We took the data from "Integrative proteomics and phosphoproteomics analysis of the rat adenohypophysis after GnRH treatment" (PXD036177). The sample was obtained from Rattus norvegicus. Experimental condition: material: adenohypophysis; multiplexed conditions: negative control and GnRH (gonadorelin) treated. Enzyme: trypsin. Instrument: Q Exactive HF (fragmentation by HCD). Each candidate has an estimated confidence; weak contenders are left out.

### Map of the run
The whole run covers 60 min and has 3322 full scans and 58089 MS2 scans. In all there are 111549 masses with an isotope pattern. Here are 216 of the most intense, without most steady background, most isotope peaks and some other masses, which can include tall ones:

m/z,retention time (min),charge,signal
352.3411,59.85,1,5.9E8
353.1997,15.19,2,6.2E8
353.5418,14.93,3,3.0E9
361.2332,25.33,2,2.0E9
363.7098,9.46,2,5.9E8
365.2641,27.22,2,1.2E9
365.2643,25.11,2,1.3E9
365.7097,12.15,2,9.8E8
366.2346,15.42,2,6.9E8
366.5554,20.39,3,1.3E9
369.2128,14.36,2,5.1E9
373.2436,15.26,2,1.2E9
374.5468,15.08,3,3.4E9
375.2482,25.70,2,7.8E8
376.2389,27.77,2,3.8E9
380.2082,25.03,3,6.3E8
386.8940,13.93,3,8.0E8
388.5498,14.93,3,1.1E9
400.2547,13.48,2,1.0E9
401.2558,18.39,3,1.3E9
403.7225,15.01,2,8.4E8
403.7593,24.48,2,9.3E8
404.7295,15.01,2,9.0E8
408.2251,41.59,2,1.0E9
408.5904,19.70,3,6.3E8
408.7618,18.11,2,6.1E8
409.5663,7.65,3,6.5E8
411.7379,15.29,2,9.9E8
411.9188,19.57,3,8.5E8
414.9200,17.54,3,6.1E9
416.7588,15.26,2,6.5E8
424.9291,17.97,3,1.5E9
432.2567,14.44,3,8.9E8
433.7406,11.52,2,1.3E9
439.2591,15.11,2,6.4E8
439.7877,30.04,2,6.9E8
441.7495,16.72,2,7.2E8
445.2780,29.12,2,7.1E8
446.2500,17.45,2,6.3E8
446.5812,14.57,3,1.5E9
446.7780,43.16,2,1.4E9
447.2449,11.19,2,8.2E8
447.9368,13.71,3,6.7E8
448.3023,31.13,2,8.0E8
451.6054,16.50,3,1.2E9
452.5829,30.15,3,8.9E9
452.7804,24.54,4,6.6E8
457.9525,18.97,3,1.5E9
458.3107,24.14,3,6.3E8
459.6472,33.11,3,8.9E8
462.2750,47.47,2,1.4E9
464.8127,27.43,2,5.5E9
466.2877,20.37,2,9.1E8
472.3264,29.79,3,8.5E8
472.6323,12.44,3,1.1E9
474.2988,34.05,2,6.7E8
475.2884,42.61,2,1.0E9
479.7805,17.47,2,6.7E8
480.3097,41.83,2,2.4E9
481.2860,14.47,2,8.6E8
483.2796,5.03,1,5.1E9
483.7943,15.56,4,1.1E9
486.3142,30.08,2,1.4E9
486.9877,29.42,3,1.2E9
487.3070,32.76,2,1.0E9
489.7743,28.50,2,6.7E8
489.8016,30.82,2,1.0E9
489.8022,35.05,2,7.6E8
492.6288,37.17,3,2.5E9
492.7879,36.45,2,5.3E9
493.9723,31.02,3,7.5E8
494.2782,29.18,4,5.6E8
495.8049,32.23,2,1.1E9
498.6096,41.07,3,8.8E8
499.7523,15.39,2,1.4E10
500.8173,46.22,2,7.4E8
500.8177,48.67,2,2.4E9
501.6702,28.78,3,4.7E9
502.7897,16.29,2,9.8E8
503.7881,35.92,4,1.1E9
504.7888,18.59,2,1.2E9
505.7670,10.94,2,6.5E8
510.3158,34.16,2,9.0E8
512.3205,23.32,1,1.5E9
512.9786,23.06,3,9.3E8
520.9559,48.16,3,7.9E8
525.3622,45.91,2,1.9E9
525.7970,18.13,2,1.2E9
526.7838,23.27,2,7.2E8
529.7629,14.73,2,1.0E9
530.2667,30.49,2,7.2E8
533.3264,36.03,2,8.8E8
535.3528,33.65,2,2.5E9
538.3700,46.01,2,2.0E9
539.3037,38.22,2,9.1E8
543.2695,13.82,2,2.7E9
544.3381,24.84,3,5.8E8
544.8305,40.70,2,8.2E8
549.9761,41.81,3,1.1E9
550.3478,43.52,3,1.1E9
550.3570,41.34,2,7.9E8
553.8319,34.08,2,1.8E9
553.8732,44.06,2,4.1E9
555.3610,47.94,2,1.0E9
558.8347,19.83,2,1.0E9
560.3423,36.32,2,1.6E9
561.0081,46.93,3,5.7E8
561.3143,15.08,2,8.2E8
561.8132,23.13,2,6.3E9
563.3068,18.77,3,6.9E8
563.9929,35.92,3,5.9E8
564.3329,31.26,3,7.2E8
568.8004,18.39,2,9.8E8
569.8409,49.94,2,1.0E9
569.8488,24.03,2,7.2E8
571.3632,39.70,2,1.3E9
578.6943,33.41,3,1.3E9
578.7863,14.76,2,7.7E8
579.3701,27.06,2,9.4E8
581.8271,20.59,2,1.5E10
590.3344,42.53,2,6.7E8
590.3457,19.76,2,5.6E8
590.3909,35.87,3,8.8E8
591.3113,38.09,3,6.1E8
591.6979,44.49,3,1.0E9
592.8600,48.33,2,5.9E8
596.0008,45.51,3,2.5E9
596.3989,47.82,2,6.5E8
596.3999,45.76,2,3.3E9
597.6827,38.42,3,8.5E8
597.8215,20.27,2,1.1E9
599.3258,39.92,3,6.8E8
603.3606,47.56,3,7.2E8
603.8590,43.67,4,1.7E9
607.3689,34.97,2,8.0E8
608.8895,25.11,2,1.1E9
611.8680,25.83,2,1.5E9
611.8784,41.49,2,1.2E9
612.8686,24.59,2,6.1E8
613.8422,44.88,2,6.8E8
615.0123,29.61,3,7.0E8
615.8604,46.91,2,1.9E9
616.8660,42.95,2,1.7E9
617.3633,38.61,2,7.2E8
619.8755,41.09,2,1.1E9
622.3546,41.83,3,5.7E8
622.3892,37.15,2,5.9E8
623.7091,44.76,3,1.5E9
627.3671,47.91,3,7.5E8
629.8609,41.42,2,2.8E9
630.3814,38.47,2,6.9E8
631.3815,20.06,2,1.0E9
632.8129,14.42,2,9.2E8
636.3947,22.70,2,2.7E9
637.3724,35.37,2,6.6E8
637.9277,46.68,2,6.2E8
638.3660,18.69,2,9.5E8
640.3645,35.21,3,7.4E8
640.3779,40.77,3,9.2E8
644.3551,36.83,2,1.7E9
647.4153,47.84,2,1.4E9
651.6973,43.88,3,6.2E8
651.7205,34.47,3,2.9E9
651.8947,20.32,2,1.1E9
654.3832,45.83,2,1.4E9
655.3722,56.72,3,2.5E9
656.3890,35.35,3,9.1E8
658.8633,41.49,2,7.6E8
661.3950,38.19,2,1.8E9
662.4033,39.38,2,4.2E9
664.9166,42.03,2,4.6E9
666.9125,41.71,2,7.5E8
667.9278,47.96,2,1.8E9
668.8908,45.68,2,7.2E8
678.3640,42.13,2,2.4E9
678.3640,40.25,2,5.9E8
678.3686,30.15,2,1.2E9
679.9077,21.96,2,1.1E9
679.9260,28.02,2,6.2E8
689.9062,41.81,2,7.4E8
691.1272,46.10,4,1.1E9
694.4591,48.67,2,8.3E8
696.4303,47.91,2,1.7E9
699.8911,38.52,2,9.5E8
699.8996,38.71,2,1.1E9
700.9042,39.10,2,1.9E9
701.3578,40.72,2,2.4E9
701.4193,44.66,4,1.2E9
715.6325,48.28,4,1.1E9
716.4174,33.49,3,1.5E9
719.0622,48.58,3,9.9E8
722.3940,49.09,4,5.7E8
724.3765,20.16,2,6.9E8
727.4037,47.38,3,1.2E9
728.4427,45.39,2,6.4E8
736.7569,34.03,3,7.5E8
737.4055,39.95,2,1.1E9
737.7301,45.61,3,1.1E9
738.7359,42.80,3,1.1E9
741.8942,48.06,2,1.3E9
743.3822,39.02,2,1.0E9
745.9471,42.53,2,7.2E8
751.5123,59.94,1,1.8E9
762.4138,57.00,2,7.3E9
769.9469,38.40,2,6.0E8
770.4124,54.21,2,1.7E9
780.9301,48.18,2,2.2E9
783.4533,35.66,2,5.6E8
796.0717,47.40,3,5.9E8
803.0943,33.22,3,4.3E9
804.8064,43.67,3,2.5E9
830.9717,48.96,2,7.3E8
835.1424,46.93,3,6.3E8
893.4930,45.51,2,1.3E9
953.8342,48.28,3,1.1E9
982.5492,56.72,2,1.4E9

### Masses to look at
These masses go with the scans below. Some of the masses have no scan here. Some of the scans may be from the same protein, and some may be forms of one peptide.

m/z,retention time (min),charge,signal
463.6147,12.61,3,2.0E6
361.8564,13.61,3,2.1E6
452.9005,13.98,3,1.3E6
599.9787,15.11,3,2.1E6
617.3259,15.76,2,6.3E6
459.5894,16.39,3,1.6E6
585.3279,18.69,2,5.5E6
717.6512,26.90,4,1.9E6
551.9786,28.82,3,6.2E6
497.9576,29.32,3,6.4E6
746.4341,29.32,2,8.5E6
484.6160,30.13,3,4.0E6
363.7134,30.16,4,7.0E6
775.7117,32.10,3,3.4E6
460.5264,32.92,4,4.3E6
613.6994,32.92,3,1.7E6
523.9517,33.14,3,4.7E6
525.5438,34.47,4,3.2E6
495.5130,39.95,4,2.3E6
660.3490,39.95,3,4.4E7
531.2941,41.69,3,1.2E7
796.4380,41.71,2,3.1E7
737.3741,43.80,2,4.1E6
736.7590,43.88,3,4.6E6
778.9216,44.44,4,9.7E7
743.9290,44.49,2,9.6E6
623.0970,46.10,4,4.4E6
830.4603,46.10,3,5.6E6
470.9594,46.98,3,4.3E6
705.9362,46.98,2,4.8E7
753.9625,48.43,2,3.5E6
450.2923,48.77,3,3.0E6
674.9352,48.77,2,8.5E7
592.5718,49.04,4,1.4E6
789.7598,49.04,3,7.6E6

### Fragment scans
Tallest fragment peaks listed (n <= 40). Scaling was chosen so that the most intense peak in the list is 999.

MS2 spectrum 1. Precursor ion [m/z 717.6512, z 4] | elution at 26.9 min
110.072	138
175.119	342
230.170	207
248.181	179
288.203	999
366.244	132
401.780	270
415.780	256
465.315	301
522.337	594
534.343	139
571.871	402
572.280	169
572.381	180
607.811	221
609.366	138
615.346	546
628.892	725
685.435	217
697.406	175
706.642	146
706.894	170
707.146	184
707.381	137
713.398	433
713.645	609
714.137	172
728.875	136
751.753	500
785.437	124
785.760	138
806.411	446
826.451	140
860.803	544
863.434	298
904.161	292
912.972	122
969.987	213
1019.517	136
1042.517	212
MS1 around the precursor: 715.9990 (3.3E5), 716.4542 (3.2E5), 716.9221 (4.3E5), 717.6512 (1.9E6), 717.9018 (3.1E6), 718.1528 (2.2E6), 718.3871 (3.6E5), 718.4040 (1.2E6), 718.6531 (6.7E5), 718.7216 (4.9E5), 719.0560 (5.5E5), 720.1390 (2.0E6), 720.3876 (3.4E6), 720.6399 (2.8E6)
Assigned peaks: y1 175.12, y2 288.20, y5 615.35, y9 1042.52, y14++ 806.41, y15++ 863.43, y16++ 912.97, y17++ 969.99, y18++ 1019.52, b3++ 366.24, b4++ 415.78, b5++ 465.32, b6++ 522.34, b7++ 571.87, b8++ 628.89, b13+++ 609.37, b17+++ 751.75, b18+++ 785.44, b20+++ 860.80, tag ion 230.17
Best match: [TMT6plex]-K[TMT6plex]GSVVNVNPTNTRPQSDTPEIR
Match confidence: very strong, 99%
Source protein: a variant or close relative of Misshapen-like kinase 1 (Mink1, F1LP90)

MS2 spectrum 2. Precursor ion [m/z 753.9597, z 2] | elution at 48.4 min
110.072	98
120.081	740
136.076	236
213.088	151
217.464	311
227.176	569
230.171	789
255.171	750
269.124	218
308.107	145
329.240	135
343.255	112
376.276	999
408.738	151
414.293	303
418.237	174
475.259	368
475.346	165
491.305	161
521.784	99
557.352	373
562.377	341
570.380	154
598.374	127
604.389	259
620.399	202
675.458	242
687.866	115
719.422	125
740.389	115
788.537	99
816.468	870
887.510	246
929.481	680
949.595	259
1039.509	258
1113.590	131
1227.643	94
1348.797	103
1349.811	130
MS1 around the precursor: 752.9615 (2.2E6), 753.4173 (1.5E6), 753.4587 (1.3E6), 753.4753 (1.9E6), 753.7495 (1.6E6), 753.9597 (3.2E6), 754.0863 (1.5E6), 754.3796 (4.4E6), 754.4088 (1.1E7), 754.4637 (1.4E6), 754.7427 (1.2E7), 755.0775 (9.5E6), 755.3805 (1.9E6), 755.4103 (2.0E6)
Assigned peaks: y1 376.28, y3 620.40, b1 329.24, b6 887.51, Imm-F 120.08, tag ion 230.17
Best match: [TMT6plex]-VMISNLPFK[TMT6plex]
Match confidence: strong, 90%
Source protein: RNA-binding protein 12B-A-like (LOC120102832, A0A8I6ADB2)

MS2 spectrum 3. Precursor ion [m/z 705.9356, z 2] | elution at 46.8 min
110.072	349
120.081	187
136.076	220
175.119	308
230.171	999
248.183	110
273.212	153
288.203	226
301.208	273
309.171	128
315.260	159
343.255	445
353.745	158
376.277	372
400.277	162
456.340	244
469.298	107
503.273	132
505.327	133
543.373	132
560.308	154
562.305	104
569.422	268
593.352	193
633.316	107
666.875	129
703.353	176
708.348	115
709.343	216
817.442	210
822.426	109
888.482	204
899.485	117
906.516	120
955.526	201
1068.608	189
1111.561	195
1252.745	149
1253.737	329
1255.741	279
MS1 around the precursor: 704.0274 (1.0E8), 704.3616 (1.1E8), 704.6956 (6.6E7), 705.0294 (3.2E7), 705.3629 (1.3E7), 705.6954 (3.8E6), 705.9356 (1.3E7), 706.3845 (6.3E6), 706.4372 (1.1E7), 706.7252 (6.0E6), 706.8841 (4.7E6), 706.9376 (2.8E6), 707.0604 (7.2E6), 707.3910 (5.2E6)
Assigned peaks: y1 376.28, y2 505.33, y6 955.53, y7 1068.61, b1 343.26, b2 456.34, b3 543.37, a1 315.26, Imm-Y 136.08, tag ion 230.17
Best match: [TMT6plex]-LLSSYLEK[TMT6plex]
Match confidence: very strong, 99%
Source protein: dTMP kinase (Dtymk, A0ABK0L3Q7)

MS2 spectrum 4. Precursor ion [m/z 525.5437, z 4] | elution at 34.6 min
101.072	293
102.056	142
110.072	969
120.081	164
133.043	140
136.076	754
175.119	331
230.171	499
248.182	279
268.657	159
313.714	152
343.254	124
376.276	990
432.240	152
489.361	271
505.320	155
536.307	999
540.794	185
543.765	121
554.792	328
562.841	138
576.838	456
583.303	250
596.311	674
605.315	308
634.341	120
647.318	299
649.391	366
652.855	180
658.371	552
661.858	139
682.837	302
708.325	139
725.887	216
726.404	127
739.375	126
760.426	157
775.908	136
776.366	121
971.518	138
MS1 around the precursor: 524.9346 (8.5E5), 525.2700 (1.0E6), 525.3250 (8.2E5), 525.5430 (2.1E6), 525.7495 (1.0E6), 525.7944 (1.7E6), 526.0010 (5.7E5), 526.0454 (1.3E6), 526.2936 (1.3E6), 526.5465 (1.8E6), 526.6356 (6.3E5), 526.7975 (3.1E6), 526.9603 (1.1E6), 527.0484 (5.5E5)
Assigned peaks: y1 376.28, y2 536.31, y2++ 268.66, y3 649.39, b7 971.52, b8++ 554.79, b9++ 605.32, b10++ 661.86, b11++ 725.89, y4-NH3 760.43, b9-H2O++ 596.31, b10-H2O++ 652.86, Imm-Q 101.07, Imm-E 102.06, Imm-H 110.07, Imm-F 120.08, Imm-C(cam) 133.04, tag ion 230.17
Best match: [TMT6plex]-FGLESHAHTIQIC[Carbamidomethyl]K[TMT6plex]
Match confidence: very strong, 99%
Source protein: ATP-binding cassette sub-family F member 1 (Abcf1, Q6MG08)

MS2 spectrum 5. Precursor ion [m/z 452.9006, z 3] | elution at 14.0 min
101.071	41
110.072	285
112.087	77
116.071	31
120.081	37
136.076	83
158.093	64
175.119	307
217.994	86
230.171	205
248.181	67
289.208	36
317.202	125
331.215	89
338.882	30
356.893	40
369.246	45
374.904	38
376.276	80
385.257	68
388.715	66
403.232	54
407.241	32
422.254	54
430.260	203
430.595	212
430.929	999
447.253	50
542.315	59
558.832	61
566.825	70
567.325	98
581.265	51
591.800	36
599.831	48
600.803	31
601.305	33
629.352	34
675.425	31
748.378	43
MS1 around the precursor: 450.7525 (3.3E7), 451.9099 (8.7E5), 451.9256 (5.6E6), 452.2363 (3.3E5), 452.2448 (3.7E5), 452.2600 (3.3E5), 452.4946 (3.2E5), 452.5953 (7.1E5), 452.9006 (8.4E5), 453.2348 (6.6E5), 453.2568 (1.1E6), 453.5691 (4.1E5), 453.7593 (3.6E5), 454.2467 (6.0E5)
Assigned peaks: y1 175.12, y4 581.27, b4++ 388.72, b7++ 591.80, y1-NH3 158.09, Imm-Q 101.07, Imm-R-NH3 112.09, Imm-F 120.08, Imm-Y 136.08, tag ion 230.17
Best match: [TMT6plex]-RFQDYNER
Match confidence: strong, 90%
Source protein: Cullin-9 (Cul9, A0A0G2K652)

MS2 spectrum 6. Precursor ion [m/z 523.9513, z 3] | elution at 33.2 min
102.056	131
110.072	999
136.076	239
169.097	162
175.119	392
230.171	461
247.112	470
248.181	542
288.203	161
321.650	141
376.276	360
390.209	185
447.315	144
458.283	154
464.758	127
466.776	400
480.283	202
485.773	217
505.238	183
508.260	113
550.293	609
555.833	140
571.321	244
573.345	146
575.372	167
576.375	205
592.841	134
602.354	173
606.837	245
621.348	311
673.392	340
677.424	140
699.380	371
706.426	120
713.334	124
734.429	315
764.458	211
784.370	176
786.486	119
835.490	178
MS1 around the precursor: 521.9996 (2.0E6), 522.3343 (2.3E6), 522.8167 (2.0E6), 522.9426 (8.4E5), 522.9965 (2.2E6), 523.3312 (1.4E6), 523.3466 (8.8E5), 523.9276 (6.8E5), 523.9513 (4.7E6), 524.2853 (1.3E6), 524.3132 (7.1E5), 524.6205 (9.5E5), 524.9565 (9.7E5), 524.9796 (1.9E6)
Assigned peaks: y1 175.12, y4 390.21, y5 505.24, y6++ 321.65, y7 713.33, y8 784.37, b3 602.35, b4 673.39, Imm-H 110.07, tag ion 230.17
Best match: [TMT6plex]-MLQALAAHDAGSR
Match confidence: very strong, 99%
Source protein: Cullin-9 (Cul9, A0A0G2K652)

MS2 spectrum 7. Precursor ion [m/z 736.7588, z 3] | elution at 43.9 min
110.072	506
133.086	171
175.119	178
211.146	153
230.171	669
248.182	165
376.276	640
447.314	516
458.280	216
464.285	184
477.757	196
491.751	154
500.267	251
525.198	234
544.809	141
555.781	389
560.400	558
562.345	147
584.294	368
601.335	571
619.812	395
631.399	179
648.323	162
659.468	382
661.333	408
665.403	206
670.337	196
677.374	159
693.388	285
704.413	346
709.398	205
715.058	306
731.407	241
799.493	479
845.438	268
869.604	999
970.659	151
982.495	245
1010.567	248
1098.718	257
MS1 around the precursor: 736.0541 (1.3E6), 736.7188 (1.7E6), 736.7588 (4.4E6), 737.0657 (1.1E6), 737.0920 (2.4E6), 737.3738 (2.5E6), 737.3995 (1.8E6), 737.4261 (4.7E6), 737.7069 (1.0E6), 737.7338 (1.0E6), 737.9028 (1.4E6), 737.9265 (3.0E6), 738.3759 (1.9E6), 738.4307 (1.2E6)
Assigned peaks: y1 376.28, y2 447.31, y3 560.40, y4 659.47, y6 869.60, y7 970.66, y9 1098.72, b2 458.28, b4 731.41, b5 845.44, b6 982.50, b6++ 491.75, b7++ 555.78, b8++ 584.29, b9++ 619.81, b10++ 670.34, b10-H2O++ 661.33, int. PL 211.15, Imm-H 110.07, tag ion 230.17
Best match: [TMT6plex]-IDIC[Carbamidomethyl]NHQGATPLVLAK[TMT6plex]
Match confidence: very strong, 99%
Source protein: Ankyrin repeat domain-containing protein 46 (Ankrd46, Q76K24)

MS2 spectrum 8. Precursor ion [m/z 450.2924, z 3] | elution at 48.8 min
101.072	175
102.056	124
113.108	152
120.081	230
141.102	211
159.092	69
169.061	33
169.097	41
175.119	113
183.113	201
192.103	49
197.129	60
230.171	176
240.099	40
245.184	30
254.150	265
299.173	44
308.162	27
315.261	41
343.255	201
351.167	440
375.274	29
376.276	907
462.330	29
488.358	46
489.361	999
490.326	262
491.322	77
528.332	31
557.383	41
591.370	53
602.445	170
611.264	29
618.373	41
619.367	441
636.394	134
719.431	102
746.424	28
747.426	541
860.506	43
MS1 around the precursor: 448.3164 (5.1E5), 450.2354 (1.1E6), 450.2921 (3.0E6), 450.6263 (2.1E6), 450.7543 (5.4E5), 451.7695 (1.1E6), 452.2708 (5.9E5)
Assigned peaks: y1 376.28, y2 489.36, y2++ 245.18, y3 602.45, b1 343.26, b2 490.33, b3 619.37, b4 747.43, b5 860.51, a1 315.26, a2 462.33, a3 591.37, a4 719.43, Imm-Q 101.07, Imm-E 102.06, Imm-F 120.08, tag ion 230.17
Best match: [TMT6plex]-LFEQILK[TMT6plex]
Match confidence: very strong, 98%
Source protein: Calcium/calmodulin-dependent protein kinase type 1 (Camk1, Q63450)

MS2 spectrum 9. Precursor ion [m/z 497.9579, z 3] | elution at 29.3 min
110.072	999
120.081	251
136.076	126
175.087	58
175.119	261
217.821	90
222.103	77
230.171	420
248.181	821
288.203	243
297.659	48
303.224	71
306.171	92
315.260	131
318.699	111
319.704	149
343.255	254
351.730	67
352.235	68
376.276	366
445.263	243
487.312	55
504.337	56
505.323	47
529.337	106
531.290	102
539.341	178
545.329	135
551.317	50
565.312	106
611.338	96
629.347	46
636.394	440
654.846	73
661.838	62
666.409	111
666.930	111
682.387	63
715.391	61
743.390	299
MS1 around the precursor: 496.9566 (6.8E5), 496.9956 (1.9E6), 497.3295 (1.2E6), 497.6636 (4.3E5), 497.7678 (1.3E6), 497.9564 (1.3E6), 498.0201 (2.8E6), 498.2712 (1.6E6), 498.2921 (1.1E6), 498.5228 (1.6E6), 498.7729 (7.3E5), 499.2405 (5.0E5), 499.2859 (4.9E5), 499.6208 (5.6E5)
Assigned peaks: y1 376.28, y2 539.34, y3 636.39, y3++ 318.70, b2 445.26, b4 629.35, b5 743.39, b4-H2O 611.34, a1 303.22, a5 715.39, Imm-Y 136.08, tag ion 230.17
Best match: [TMT6plex]-TNPSNLPYK[TMT6plex]
Match confidence: very strong, 99%
Source protein: RCG21708, isoform CRA_a (Mettl27, A6J0G7)

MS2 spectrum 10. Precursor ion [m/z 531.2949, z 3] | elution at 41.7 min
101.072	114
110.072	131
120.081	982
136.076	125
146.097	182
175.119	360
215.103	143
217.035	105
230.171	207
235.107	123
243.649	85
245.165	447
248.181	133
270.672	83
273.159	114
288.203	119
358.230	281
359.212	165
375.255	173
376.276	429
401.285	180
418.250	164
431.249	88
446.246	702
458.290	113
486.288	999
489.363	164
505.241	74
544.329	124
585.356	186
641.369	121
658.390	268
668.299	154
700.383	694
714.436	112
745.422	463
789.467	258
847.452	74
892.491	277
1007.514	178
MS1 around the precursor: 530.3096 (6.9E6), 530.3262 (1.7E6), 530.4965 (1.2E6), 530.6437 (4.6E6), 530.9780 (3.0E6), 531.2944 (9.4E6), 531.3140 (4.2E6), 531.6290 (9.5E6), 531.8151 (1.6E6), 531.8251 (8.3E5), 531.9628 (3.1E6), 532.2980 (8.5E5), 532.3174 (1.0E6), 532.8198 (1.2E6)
Assigned peaks: y1 175.12, y2 288.20, y3 401.29, y5 658.39, y6 745.42, y7 892.49, y8 1007.51, b2 358.23, b3 486.29, b4 585.36, b5 700.38, b6 847.45, y5-NH3 641.37, a3 458.29, int. VD 215.10, int. FS 235.11, Imm-Q 101.07, Imm-F 120.08, tag ion 230.17
Best match: [TMT6plex]-GAQVDFSQELIR
Match confidence: very strong, 99%
Source protein: Iron-sulfur cluster assembly 2 homolog, mitochondrial (Isca2, A0A8I5ZSL2)

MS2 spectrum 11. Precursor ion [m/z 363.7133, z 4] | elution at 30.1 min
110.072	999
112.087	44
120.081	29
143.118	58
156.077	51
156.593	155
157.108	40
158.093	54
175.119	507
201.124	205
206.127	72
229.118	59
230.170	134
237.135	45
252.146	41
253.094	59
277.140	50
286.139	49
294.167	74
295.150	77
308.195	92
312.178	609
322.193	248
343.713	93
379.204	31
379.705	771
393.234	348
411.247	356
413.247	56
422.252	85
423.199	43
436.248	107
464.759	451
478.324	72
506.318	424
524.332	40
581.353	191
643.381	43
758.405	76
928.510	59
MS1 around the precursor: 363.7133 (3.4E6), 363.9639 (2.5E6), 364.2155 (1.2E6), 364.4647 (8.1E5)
Assigned peaks: y1 175.12, y2 312.18, y2++ 156.59, y3 411.25, y3++ 206.13, y4 524.33, y5 581.35, b1 393.23, b2 506.32, b3 643.38, b3++ 322.19, b4 758.41, b4++ 379.71, b5++ 436.25, b6 928.51, b6++ 464.76, y1-H2O 157.11, y1-NH3 158.09, y2-H2O 294.17, y2-NH3 295.15, a2 478.32, int. DL-CO 201.12, int. DL 229.12, int. VH 237.14, int. HD 253.09, int. DLG 286.14, int. HDLG 423.20, Imm-H 110.07, Imm-R-NH3 112.09, tag ion 230.17
Best match: [TMT6plex]-YLHDLGIVHR
Match confidence: very strong, 99%
Source protein: Calcium/calmodulin-dependent protein kinase type 1 (Camk1, Q63450)

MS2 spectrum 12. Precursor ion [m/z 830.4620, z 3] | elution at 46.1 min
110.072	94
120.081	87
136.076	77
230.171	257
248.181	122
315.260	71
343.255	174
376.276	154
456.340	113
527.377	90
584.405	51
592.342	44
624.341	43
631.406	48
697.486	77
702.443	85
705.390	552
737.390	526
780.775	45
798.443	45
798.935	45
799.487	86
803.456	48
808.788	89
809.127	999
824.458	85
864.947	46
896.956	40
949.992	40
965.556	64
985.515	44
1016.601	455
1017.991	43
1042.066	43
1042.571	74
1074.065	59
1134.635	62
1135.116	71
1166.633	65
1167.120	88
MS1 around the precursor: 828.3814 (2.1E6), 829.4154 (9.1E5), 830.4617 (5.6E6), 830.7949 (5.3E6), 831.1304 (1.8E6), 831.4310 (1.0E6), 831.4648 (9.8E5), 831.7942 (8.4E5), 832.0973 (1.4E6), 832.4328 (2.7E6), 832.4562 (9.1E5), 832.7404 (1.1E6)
Assigned peaks: y1 376.28, y4 702.44, y8++ 624.34, y10++ 737.39, y13++ 896.96, y17++ 1074.07, b1 343.26, b2 456.34, b3 527.38, b4 584.41, b5 697.49, b8 1016.60, y8-CH4SO++ 592.34, y10-CH4SO++ 705.39, y13-CH4SO++ 864.95, y17-CH4SO++ 1042.07, a1 315.26, p-CH4SO+++ 809.13, p-H2O+++ 824.46, Imm-F 120.08, tag ion 230.17, y17-CH4SO++ isotope 1042.57
Best match: [TMT6plex]-ILAGLGFDPEM[Oxidation]QNRPTQK[TMT6plex]
Match confidence: very strong, 99%
Source protein: ATP-binding cassette sub-family F member 1 (Abcf1, Q6MG08)

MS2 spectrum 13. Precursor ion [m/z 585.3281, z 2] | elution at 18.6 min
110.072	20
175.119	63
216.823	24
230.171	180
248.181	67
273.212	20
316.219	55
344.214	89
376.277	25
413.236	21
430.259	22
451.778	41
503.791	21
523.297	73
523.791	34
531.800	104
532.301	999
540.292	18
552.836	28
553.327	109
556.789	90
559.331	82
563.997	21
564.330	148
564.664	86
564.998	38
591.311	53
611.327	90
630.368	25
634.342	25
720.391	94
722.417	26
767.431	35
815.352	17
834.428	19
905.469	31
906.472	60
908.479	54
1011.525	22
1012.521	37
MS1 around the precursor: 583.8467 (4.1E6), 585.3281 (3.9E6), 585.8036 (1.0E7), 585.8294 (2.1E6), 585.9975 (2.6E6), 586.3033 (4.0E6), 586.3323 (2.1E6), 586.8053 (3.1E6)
Assigned peaks: y1 175.12, y5 540.29, y6 611.33, b3 559.33, b4 630.37, tag ion 230.17
Best match: [TMT6plex]-TLDAPGPNR
Match confidence: strong, 90%
Source protein: Cullin-9 (Cul9, A0A0G2K652)

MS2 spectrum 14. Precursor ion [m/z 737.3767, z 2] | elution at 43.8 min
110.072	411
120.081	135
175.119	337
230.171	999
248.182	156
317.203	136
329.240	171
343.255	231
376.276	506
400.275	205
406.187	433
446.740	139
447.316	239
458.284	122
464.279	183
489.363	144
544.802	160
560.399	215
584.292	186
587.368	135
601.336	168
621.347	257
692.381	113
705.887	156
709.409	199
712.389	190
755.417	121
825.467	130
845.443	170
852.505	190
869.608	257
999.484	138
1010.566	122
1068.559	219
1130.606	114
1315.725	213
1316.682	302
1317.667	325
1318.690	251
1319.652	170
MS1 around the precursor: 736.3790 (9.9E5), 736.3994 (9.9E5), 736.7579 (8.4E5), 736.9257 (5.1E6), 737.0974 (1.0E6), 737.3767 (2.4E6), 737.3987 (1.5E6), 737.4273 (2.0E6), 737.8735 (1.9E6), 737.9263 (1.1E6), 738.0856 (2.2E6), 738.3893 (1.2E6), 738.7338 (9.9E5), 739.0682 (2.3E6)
Assigned peaks: y1 175.12, y3 406.19, b1 317.20, b4 712.39, b5 825.47, b7 1068.56, Imm-F 120.08, tag ion 230.17
Best match: [TMT6plex]-SFTFLQDAC[Carbamidomethyl]R
Match confidence: very strong, 99%
Source protein: Cullin-9 (Cul9, A0A0G2K652)

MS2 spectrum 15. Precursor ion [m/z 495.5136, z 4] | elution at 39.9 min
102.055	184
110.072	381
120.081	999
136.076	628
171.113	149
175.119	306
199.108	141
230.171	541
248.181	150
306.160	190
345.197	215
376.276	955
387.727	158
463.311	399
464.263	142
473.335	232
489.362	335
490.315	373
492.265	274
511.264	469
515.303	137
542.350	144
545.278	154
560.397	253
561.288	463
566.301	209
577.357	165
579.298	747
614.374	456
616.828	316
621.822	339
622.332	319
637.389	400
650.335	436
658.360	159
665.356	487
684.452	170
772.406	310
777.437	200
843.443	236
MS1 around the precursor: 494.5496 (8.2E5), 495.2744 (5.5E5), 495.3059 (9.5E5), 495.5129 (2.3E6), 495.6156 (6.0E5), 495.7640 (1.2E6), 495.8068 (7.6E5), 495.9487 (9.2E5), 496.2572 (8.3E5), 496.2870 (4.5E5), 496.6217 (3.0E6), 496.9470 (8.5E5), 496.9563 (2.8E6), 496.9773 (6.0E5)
Assigned peaks: y1 376.28, y2 490.32, y3 637.39, y4++ 387.73, y7++ 566.30, y8++ 616.83, y9++ 665.36, b1 345.20, b2 492.27, b3 579.30, b4 650.34, b3-H2O 561.29, int. PT-CO 171.11, int. PT 199.11, Imm-E 102.06, Imm-H 110.07, Imm-F 120.08, tag ion 230.17
Best match: [TMT6plex]-DFSAPTLEDHFNK[TMT6plex]
Match confidence: very strong, 99%
Source protein: Microfibrillar-associated protein 1A (Mfap1a, D4ACM9)

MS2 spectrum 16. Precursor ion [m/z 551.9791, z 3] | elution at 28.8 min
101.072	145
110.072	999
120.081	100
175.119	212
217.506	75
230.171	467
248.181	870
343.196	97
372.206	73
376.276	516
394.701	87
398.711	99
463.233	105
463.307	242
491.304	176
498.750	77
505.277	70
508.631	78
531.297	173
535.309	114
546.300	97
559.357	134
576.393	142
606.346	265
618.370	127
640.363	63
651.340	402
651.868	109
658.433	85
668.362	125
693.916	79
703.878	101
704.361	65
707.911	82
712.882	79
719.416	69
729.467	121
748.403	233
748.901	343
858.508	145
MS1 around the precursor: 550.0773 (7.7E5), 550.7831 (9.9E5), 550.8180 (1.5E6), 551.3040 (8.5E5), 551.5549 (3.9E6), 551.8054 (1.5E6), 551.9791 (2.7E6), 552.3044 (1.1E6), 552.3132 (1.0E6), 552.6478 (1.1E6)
Assigned peaks: y1 175.12, y5 559.36, y6 658.43, y7 729.47, y8 858.51, b3 531.30, b4 668.36, b5++ 398.71, b6++ 463.23, b7++ 498.75, a4 640.36, p-NH3+++ 546.30, Imm-Q 101.07, Imm-H 110.07, tag ion 230.17
Best match: [TMT6plex]-EATHQEAVSALLR
Match confidence: moderate, 75%

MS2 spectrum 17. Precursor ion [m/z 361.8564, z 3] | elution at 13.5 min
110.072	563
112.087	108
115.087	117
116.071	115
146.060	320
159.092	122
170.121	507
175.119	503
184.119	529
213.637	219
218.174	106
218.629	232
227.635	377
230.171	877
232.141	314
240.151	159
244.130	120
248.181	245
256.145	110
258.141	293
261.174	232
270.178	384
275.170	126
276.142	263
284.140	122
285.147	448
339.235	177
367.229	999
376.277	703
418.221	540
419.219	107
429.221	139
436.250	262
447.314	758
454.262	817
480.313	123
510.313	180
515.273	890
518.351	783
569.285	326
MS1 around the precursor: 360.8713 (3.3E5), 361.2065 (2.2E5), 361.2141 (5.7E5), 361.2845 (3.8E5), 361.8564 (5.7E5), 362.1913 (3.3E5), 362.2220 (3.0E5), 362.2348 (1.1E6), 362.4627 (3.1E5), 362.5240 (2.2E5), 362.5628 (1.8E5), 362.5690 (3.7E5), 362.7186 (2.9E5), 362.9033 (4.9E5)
Assigned peaks: y1 175.12, y2 232.14, y3 418.22, y4 515.27, y4++ 258.14, b1 367.23, b1++ 184.12, b2 454.26, b2++ 227.64, b3 569.29, b3++ 285.15, b2-H2O 436.25, b2-H2O++ 218.63, b3-H2O++ 276.14, a1 339.24, int. PW-CO 256.15, int. PW 284.14, Imm-H 110.07, Imm-R-NH3 112.09, Imm-W 159.09, tag ion 230.17
Best match: [TMT6plex]-HSDPWGR
Match confidence: very strong, 99%
Source protein: PHD finger protein 3 (Phf3, D3ZKI5)

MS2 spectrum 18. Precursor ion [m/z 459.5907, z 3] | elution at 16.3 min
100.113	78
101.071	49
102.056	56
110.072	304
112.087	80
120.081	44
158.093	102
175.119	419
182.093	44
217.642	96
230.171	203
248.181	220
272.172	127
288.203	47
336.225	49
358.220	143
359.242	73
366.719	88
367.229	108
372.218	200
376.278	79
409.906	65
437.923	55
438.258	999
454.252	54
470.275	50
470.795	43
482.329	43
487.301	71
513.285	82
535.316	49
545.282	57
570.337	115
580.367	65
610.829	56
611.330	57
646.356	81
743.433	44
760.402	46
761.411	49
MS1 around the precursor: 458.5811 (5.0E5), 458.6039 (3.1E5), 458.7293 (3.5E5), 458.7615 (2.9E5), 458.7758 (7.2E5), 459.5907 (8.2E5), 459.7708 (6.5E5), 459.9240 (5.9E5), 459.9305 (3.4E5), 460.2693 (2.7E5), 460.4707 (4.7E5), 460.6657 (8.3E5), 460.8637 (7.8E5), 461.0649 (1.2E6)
Assigned peaks: y1 175.12, y2 288.20, y3 359.24, y4 487.30, b4 743.43, b4++ 372.22, b7++ 545.28, y1-NH3 158.09, y4-NH3 470.28, y5-CH4SO 570.34, b2-NH3 482.33, p-CH4SO+++ 438.26, Imm-Q 101.07, Imm-E 102.06, Imm-R-NH3 112.09, tag ion 230.17
Best match: [TMT6plex]-RLEDM[Oxidation]QALR
Match confidence: very strong, 99%
Source protein: Misshapen-like kinase 1 (Mink1, F1LP90)

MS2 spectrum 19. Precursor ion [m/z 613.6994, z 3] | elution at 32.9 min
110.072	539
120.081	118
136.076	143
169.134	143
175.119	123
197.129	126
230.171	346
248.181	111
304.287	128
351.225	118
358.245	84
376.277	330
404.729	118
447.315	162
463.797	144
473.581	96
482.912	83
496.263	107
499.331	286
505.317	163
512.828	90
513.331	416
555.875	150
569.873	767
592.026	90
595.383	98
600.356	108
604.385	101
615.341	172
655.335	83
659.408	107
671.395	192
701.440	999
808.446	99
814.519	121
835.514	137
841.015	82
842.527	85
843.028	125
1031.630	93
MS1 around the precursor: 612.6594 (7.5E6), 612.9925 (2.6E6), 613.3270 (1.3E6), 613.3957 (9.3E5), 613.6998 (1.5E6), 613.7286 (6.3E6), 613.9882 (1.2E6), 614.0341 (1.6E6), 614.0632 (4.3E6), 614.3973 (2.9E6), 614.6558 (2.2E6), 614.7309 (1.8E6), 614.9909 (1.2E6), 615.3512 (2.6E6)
Assigned peaks: y1 175.12, y4 496.26, y7 835.51, y9 1031.63, b4 671.40, b5 808.45, b5++ 404.73, Imm-H 110.07, tag ion 230.17
Best match: [TMT6plex]-AIQEHPVILLPSHR
Match confidence: strong, 90%
Source protein: Dihydroxyacetone phosphate acyltransferase (Gnpat, Q9ES71)

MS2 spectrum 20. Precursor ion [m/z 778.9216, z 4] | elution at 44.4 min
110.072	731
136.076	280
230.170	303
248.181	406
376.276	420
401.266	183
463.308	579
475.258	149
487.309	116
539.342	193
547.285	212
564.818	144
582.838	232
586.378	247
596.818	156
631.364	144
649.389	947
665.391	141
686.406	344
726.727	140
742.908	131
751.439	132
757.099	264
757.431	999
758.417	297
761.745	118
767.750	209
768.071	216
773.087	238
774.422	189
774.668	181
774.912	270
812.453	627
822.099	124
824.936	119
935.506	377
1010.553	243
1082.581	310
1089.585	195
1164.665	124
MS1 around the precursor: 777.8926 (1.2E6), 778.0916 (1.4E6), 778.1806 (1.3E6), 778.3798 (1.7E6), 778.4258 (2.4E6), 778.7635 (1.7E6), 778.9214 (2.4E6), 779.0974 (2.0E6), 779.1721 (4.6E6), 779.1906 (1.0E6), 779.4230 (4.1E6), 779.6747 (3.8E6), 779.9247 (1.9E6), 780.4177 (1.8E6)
Assigned peaks: none made
Best match: no confident match

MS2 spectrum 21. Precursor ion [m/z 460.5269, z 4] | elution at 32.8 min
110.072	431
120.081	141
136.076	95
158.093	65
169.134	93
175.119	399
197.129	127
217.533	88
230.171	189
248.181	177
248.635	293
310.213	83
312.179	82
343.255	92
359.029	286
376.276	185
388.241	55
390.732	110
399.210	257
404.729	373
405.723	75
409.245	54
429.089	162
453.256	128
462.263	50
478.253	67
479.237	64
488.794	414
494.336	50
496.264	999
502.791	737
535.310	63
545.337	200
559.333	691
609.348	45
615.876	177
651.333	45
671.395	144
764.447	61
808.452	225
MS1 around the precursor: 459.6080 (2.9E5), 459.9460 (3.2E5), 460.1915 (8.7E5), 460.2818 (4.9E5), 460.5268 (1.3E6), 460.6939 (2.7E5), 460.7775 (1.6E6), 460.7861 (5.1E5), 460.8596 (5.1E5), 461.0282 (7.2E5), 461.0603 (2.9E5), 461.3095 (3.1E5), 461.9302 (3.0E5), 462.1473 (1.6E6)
Same neutral mass as scan 19, at another charge and at about the same time. Recurring here: scan 19's b4, b5, b5++, y1 and y4.
Assigned peaks: y1 175.12, y2 312.18, y3 399.21, y4 496.26, y4++ 248.64, y5 609.35, b4 671.40, b5 808.45, b5++ 404.73, b6++ 453.26, b7++ 502.79, b8++ 559.33, b9++ 615.88, y1-NH3 158.09, y4-H2O 478.25, y4-NH3 479.24, int. PV-CO 169.13, int. PV 197.13, int. PVI 310.21, Imm-H 110.07, tag ion 230.17
Best match: [TMT6plex]-AIQEHPVILLPSHR
Match confidence: very strong, 99%
Source protein: Dihydroxyacetone phosphate acyltransferase (Gnpat, Q9ES71)

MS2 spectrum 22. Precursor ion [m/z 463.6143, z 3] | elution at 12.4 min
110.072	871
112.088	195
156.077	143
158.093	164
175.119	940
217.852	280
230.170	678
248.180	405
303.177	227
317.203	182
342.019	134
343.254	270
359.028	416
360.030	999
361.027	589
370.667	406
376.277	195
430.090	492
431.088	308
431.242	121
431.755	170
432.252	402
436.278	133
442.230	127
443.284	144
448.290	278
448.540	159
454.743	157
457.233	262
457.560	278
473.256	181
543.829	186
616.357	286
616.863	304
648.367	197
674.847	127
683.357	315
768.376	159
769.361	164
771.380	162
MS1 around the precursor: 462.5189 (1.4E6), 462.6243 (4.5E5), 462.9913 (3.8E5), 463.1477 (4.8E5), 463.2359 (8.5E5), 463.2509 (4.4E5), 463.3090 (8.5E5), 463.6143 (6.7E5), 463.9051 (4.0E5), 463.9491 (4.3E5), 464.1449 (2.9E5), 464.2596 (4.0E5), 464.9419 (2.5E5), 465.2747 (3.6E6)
Assigned peaks: y1 175.12, y2 303.18, b5++ 543.83, y1-NH3 158.09, Imm-R-NH3 112.09, tag ion 230.17
Best match: [TMT6plex]-K[TMT6plex]QLEEQR
Match confidence: strong, 85%
Source protein: Misshapen-like kinase 1 (Mink1, F1LP90)

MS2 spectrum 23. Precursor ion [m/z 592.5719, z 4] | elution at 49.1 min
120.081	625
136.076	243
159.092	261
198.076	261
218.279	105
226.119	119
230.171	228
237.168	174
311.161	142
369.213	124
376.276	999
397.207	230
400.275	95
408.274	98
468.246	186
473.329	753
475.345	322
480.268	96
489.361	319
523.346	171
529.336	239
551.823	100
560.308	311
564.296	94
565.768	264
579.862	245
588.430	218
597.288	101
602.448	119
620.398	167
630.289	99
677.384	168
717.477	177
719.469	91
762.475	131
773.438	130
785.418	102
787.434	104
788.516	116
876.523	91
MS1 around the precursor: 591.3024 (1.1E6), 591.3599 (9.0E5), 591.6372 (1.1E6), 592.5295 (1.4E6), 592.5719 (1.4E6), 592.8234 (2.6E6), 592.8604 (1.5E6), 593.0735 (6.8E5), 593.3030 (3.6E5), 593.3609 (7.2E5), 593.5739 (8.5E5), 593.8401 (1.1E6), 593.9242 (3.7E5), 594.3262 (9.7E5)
Assigned peaks: y1 376.28, y2 473.33, y2++ 237.17, y3 620.40, y4 719.47, b2 400.28, b3 560.31, b5 785.42, int. PQ 226.12, Imm-F 120.08, Imm-Y 136.08, tag ion 230.17
Best match: [TMT6plex]-VAC[Carbamidomethyl]PQC[Carbamidomethyl]NAEYLIVFPK[TMT6plex]
Match confidence: strong, 90%
Source protein: E3 ubiquitin-protein ligase MARCHF5 (Marchf5, B0BNF6)

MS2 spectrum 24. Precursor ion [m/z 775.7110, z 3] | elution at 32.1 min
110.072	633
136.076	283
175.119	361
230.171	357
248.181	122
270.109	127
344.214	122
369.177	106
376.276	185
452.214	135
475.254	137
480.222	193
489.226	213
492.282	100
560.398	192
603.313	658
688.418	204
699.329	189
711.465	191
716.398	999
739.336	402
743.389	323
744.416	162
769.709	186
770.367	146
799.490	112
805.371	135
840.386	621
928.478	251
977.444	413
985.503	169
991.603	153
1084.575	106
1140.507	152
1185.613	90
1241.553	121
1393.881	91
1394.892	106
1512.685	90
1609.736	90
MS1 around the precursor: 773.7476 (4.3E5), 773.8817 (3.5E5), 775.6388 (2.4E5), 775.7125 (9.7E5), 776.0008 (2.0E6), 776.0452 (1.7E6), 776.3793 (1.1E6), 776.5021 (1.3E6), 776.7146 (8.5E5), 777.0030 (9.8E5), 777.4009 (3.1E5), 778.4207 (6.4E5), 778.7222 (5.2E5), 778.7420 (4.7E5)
Assigned peaks: y1 175.12, y6 739.34, y7 840.39, y8 977.44, y8++ 489.23, y9 1140.51, y10 1241.55, y12++ 699.33, y13 1512.69, y14 1609.74, y14++ 805.37, b1 344.21, b2 475.25, b3 603.31, b4 716.40, b6 928.48, b7 985.50, b8 1084.58, b9 1185.61, y8-H2O++ 480.22, p-H2O+++ 769.71, int. PN[Deamidated]G 270.11, int. PN[Deamidated]GV 369.18, Imm-H 110.07, Imm-Y 136.08, tag ion 230.17
Best match: [TMT6plex]-NMQLPN[Deamidated]GVTYHTGTYQDR
Match confidence: very strong, 99%
Source protein: Mediator of RNA polymerase II transcription subunit 30 (Med30, A6HRF0)

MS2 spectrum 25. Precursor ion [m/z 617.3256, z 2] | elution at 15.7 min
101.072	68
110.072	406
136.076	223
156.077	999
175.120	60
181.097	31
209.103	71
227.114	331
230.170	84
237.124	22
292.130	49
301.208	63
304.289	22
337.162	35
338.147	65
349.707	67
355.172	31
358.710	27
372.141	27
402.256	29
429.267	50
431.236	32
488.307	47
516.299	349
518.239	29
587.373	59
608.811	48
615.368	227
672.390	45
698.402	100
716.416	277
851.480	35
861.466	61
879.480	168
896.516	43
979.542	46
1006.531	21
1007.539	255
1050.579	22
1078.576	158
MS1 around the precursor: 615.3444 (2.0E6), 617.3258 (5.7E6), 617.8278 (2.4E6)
Assigned peaks: y1 175.12, b1 301.21, b2 402.26, b3 516.30, b4 615.37, a3 488.31, a4 587.37, p-NH3++ 608.81, tag ion 230.17
Best match: [TMT6plex]-ATNVESNNR
Match confidence: moderate, 65%
Source protein: Myosin-IIIa (Myo3a, D3ZZK7), if the peptide is right

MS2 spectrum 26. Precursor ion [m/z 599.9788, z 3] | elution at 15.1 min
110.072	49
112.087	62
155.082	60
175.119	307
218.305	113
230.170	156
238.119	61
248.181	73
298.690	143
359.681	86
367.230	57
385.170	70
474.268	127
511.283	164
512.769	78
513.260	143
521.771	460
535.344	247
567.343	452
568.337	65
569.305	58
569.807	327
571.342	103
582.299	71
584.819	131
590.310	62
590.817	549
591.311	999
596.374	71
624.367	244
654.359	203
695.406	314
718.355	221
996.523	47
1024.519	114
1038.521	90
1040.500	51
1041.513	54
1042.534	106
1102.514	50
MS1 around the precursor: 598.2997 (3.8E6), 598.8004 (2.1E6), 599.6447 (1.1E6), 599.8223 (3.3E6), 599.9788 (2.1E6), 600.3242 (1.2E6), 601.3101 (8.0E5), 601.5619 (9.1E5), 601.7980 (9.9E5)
Assigned peaks: y1 175.12, y4 474.27, y6 718.36, y6++ 359.68, y10 1102.51, b1 367.23, b3 511.28, b4 624.37, b5 695.41, y6-CH4SO 654.36, y10-CH4SO 1038.52, a4 596.37, int. PGTE 385.17, Imm-H 110.07, Imm-R-NH3 112.09, tag ion 230.17
Best match: [TMT6plex]-HSGIAPGTEPM[Oxidation]PTTR isolated at M+1
Match confidence: strong, 85%
Also possible: [TMT6plex]-HSGIAPGTEP[Oxidation]MPTTR isolated at M+1 - very weak, 10%
The fragments leave the site open.
Source protein: Cullin-9 (Cul9, A0A0G2K652)

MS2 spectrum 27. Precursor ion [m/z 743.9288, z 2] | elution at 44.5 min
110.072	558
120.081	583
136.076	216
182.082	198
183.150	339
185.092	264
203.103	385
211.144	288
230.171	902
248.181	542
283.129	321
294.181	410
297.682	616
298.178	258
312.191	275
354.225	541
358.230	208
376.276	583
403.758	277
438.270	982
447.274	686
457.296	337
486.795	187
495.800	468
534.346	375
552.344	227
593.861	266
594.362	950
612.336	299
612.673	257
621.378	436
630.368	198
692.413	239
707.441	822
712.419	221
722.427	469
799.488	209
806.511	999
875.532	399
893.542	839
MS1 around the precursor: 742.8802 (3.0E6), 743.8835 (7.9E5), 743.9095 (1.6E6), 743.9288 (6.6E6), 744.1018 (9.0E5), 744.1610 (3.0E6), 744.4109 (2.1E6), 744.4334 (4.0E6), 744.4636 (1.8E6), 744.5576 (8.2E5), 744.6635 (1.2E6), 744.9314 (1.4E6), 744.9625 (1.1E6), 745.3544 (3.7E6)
Assigned peaks: y1 182.08, y2 283.13, b1 358.23, b2 457.30, b3 594.36, b4 707.44, b5 806.51, b5++ 403.76, b6 893.54, b6++ 447.27, b7++ 495.80, b8++ 552.34, b6-H2O 875.53, b6-H2O++ 438.27, b7-H2O++ 486.80, b9-H2O++ 593.86, int. PL-CO 183.15, int. SP 185.09, int. TT 203.10, int. PL 211.14, int. PLT-H2O 294.18, int. SPL 298.18, int. PLT 312.19, Imm-H 110.07, Imm-Y 136.08, tag ion 230.17
Best match: [TMT6plex]-QVHLVSPLTTY
Match confidence: very strong, 99%
Source protein: Lipid scramblase CLPTM1L (Clptm1l, A6JUX5)

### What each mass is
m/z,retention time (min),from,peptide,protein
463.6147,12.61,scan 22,[TMT6plex]-K[TMT6plex]QLEEQR,Mink1
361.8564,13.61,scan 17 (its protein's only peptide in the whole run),[TMT6plex]-HSDPWGR,Phf3 (rests on one peptide)
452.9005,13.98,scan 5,[TMT6plex]-RFQDYNER,Cul9
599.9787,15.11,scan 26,[TMT6plex]-HSGIAPGTEPM[Oxidation]PTTR isolated at M+1 (site uncertain),Cul9
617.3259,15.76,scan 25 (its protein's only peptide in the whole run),[TMT6plex]-ATNVESNNR (uncertain),"Myo3a, if the peptide is right (rests on one peptide)"
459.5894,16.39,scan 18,[TMT6plex]-RLEDM[Oxidation]QALR,Mink1
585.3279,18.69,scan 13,[TMT6plex]-TLDAPGPNR,Cul9
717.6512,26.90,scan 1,[TMT6plex]-K[TMT6plex]GSVVNVNPTNTRPQSDTPEIR,a variant or close relative of Mink1
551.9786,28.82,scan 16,[TMT6plex]-EATHQEAVSALLR (uncertain),-
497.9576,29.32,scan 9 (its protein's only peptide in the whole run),[TMT6plex]-TNPSNLPYK[TMT6plex],Mettl27 (rests on one peptide)
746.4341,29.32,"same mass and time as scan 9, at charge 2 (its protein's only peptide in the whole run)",[TMT6plex]-TNPSNLPYK[TMT6plex],Mettl27 (rests on one peptide)
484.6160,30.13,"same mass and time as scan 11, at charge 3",[TMT6plex]-YLHDLGIVHR,Camk1
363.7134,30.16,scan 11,[TMT6plex]-YLHDLGIVHR,Camk1
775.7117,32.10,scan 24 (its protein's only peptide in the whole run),[TMT6plex]-NMQLPN[Deamidated]GVTYHTGTYQDR,Med30 (rests on one peptide)
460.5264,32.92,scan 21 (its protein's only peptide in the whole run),[TMT6plex]-AIQEHPVILLPSHR,Gnpat (rests on one peptide)
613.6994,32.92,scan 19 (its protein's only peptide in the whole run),[TMT6plex]-AIQEHPVILLPSHR,Gnpat (rests on one peptide)
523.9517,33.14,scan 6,[TMT6plex]-MLQALAAHDAGSR,Cul9
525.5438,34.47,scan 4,[TMT6plex]-FGLESHAHTIQIC[Carbamidomethyl]K[TMT6plex],Abcf1
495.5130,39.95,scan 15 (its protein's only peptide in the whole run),[TMT6plex]-DFSAPTLEDHFNK[TMT6plex],Mfap1a (rests on one peptide)
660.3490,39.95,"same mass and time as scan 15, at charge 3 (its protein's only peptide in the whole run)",[TMT6plex]-DFSAPTLEDHFNK[TMT6plex],Mfap1a (rests on one peptide)
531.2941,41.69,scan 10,[TMT6plex]-GAQVDFSQELIR,Isca2
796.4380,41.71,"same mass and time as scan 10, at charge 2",[TMT6plex]-GAQVDFSQELIR,Isca2
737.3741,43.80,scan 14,[TMT6plex]-SFTFLQDAC[Carbamidomethyl]R,Cul9
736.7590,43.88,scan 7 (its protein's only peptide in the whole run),[TMT6plex]-IDIC[Carbamidomethyl]NHQGATPLVLAK[TMT6plex],Ankrd46 (rests on one peptide)
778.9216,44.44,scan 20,unknown,-
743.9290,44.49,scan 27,[TMT6plex]-QVHLVSPLTTY,Clptm1l
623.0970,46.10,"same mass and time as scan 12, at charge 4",[TMT6plex]-ILAGLGFDPEM[Oxidation]QNRPTQK[TMT6plex],Abcf1
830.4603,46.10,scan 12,[TMT6plex]-ILAGLGFDPEM[Oxidation]QNRPTQK[TMT6plex],Abcf1
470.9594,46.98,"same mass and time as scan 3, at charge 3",[TMT6plex]-LLSSYLEK[TMT6plex],Dtymk
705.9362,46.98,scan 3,[TMT6plex]-LLSSYLEK[TMT6plex],Dtymk
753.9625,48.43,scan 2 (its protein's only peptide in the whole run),[TMT6plex]-VMISNLPFK[TMT6plex],RNA-binding protein 12B-A-like (A0A8I6ADB2) (rests on one peptide)
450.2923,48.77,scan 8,[TMT6plex]-LFEQILK[TMT6plex],Camk1
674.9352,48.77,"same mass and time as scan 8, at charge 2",[TMT6plex]-LFEQILK[TMT6plex],Camk1
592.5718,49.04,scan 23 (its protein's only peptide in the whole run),[TMT6plex]-VAC[Carbamidomethyl]PQC[Carbamidomethyl]NAEYLIVFPK[TMT6plex],Marchf5 (rests on one peptide)
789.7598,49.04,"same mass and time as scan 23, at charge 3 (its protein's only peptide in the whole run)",[TMT6plex]-VAC[Carbamidomethyl]PQC[Carbamidomethyl]NAEYLIVFPK[TMT6plex],Marchf5 (rests on one peptide)

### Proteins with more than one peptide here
- Scans 1, 18 and 22: 3 peptides of Misshapen-like kinase 1 (Mink1, F1LP90) or of its close relatives.
- Scans 4 and 12: 2 peptides of ATP-binding cassette sub-family F member 1 (Abcf1, Q6MG08). These scans cover residues 428-445 and 723-736 of its 839 residues.
- Scans 5, 6, 13, 14 and 26: 5 peptides of Cullin-9 (Cul9, A0A0G2K652). These scans cover residues 189-201, 892-906, 993-1001, 2313-2320 and 2349-2358 of its 2541 residues.
- Scans 8 and 11: 2 peptides of Calcium/calmodulin-dependent protein kinase type 1 (Camk1, Q63450). These scans cover residues 131-140 and 226-232 of its 374 residues.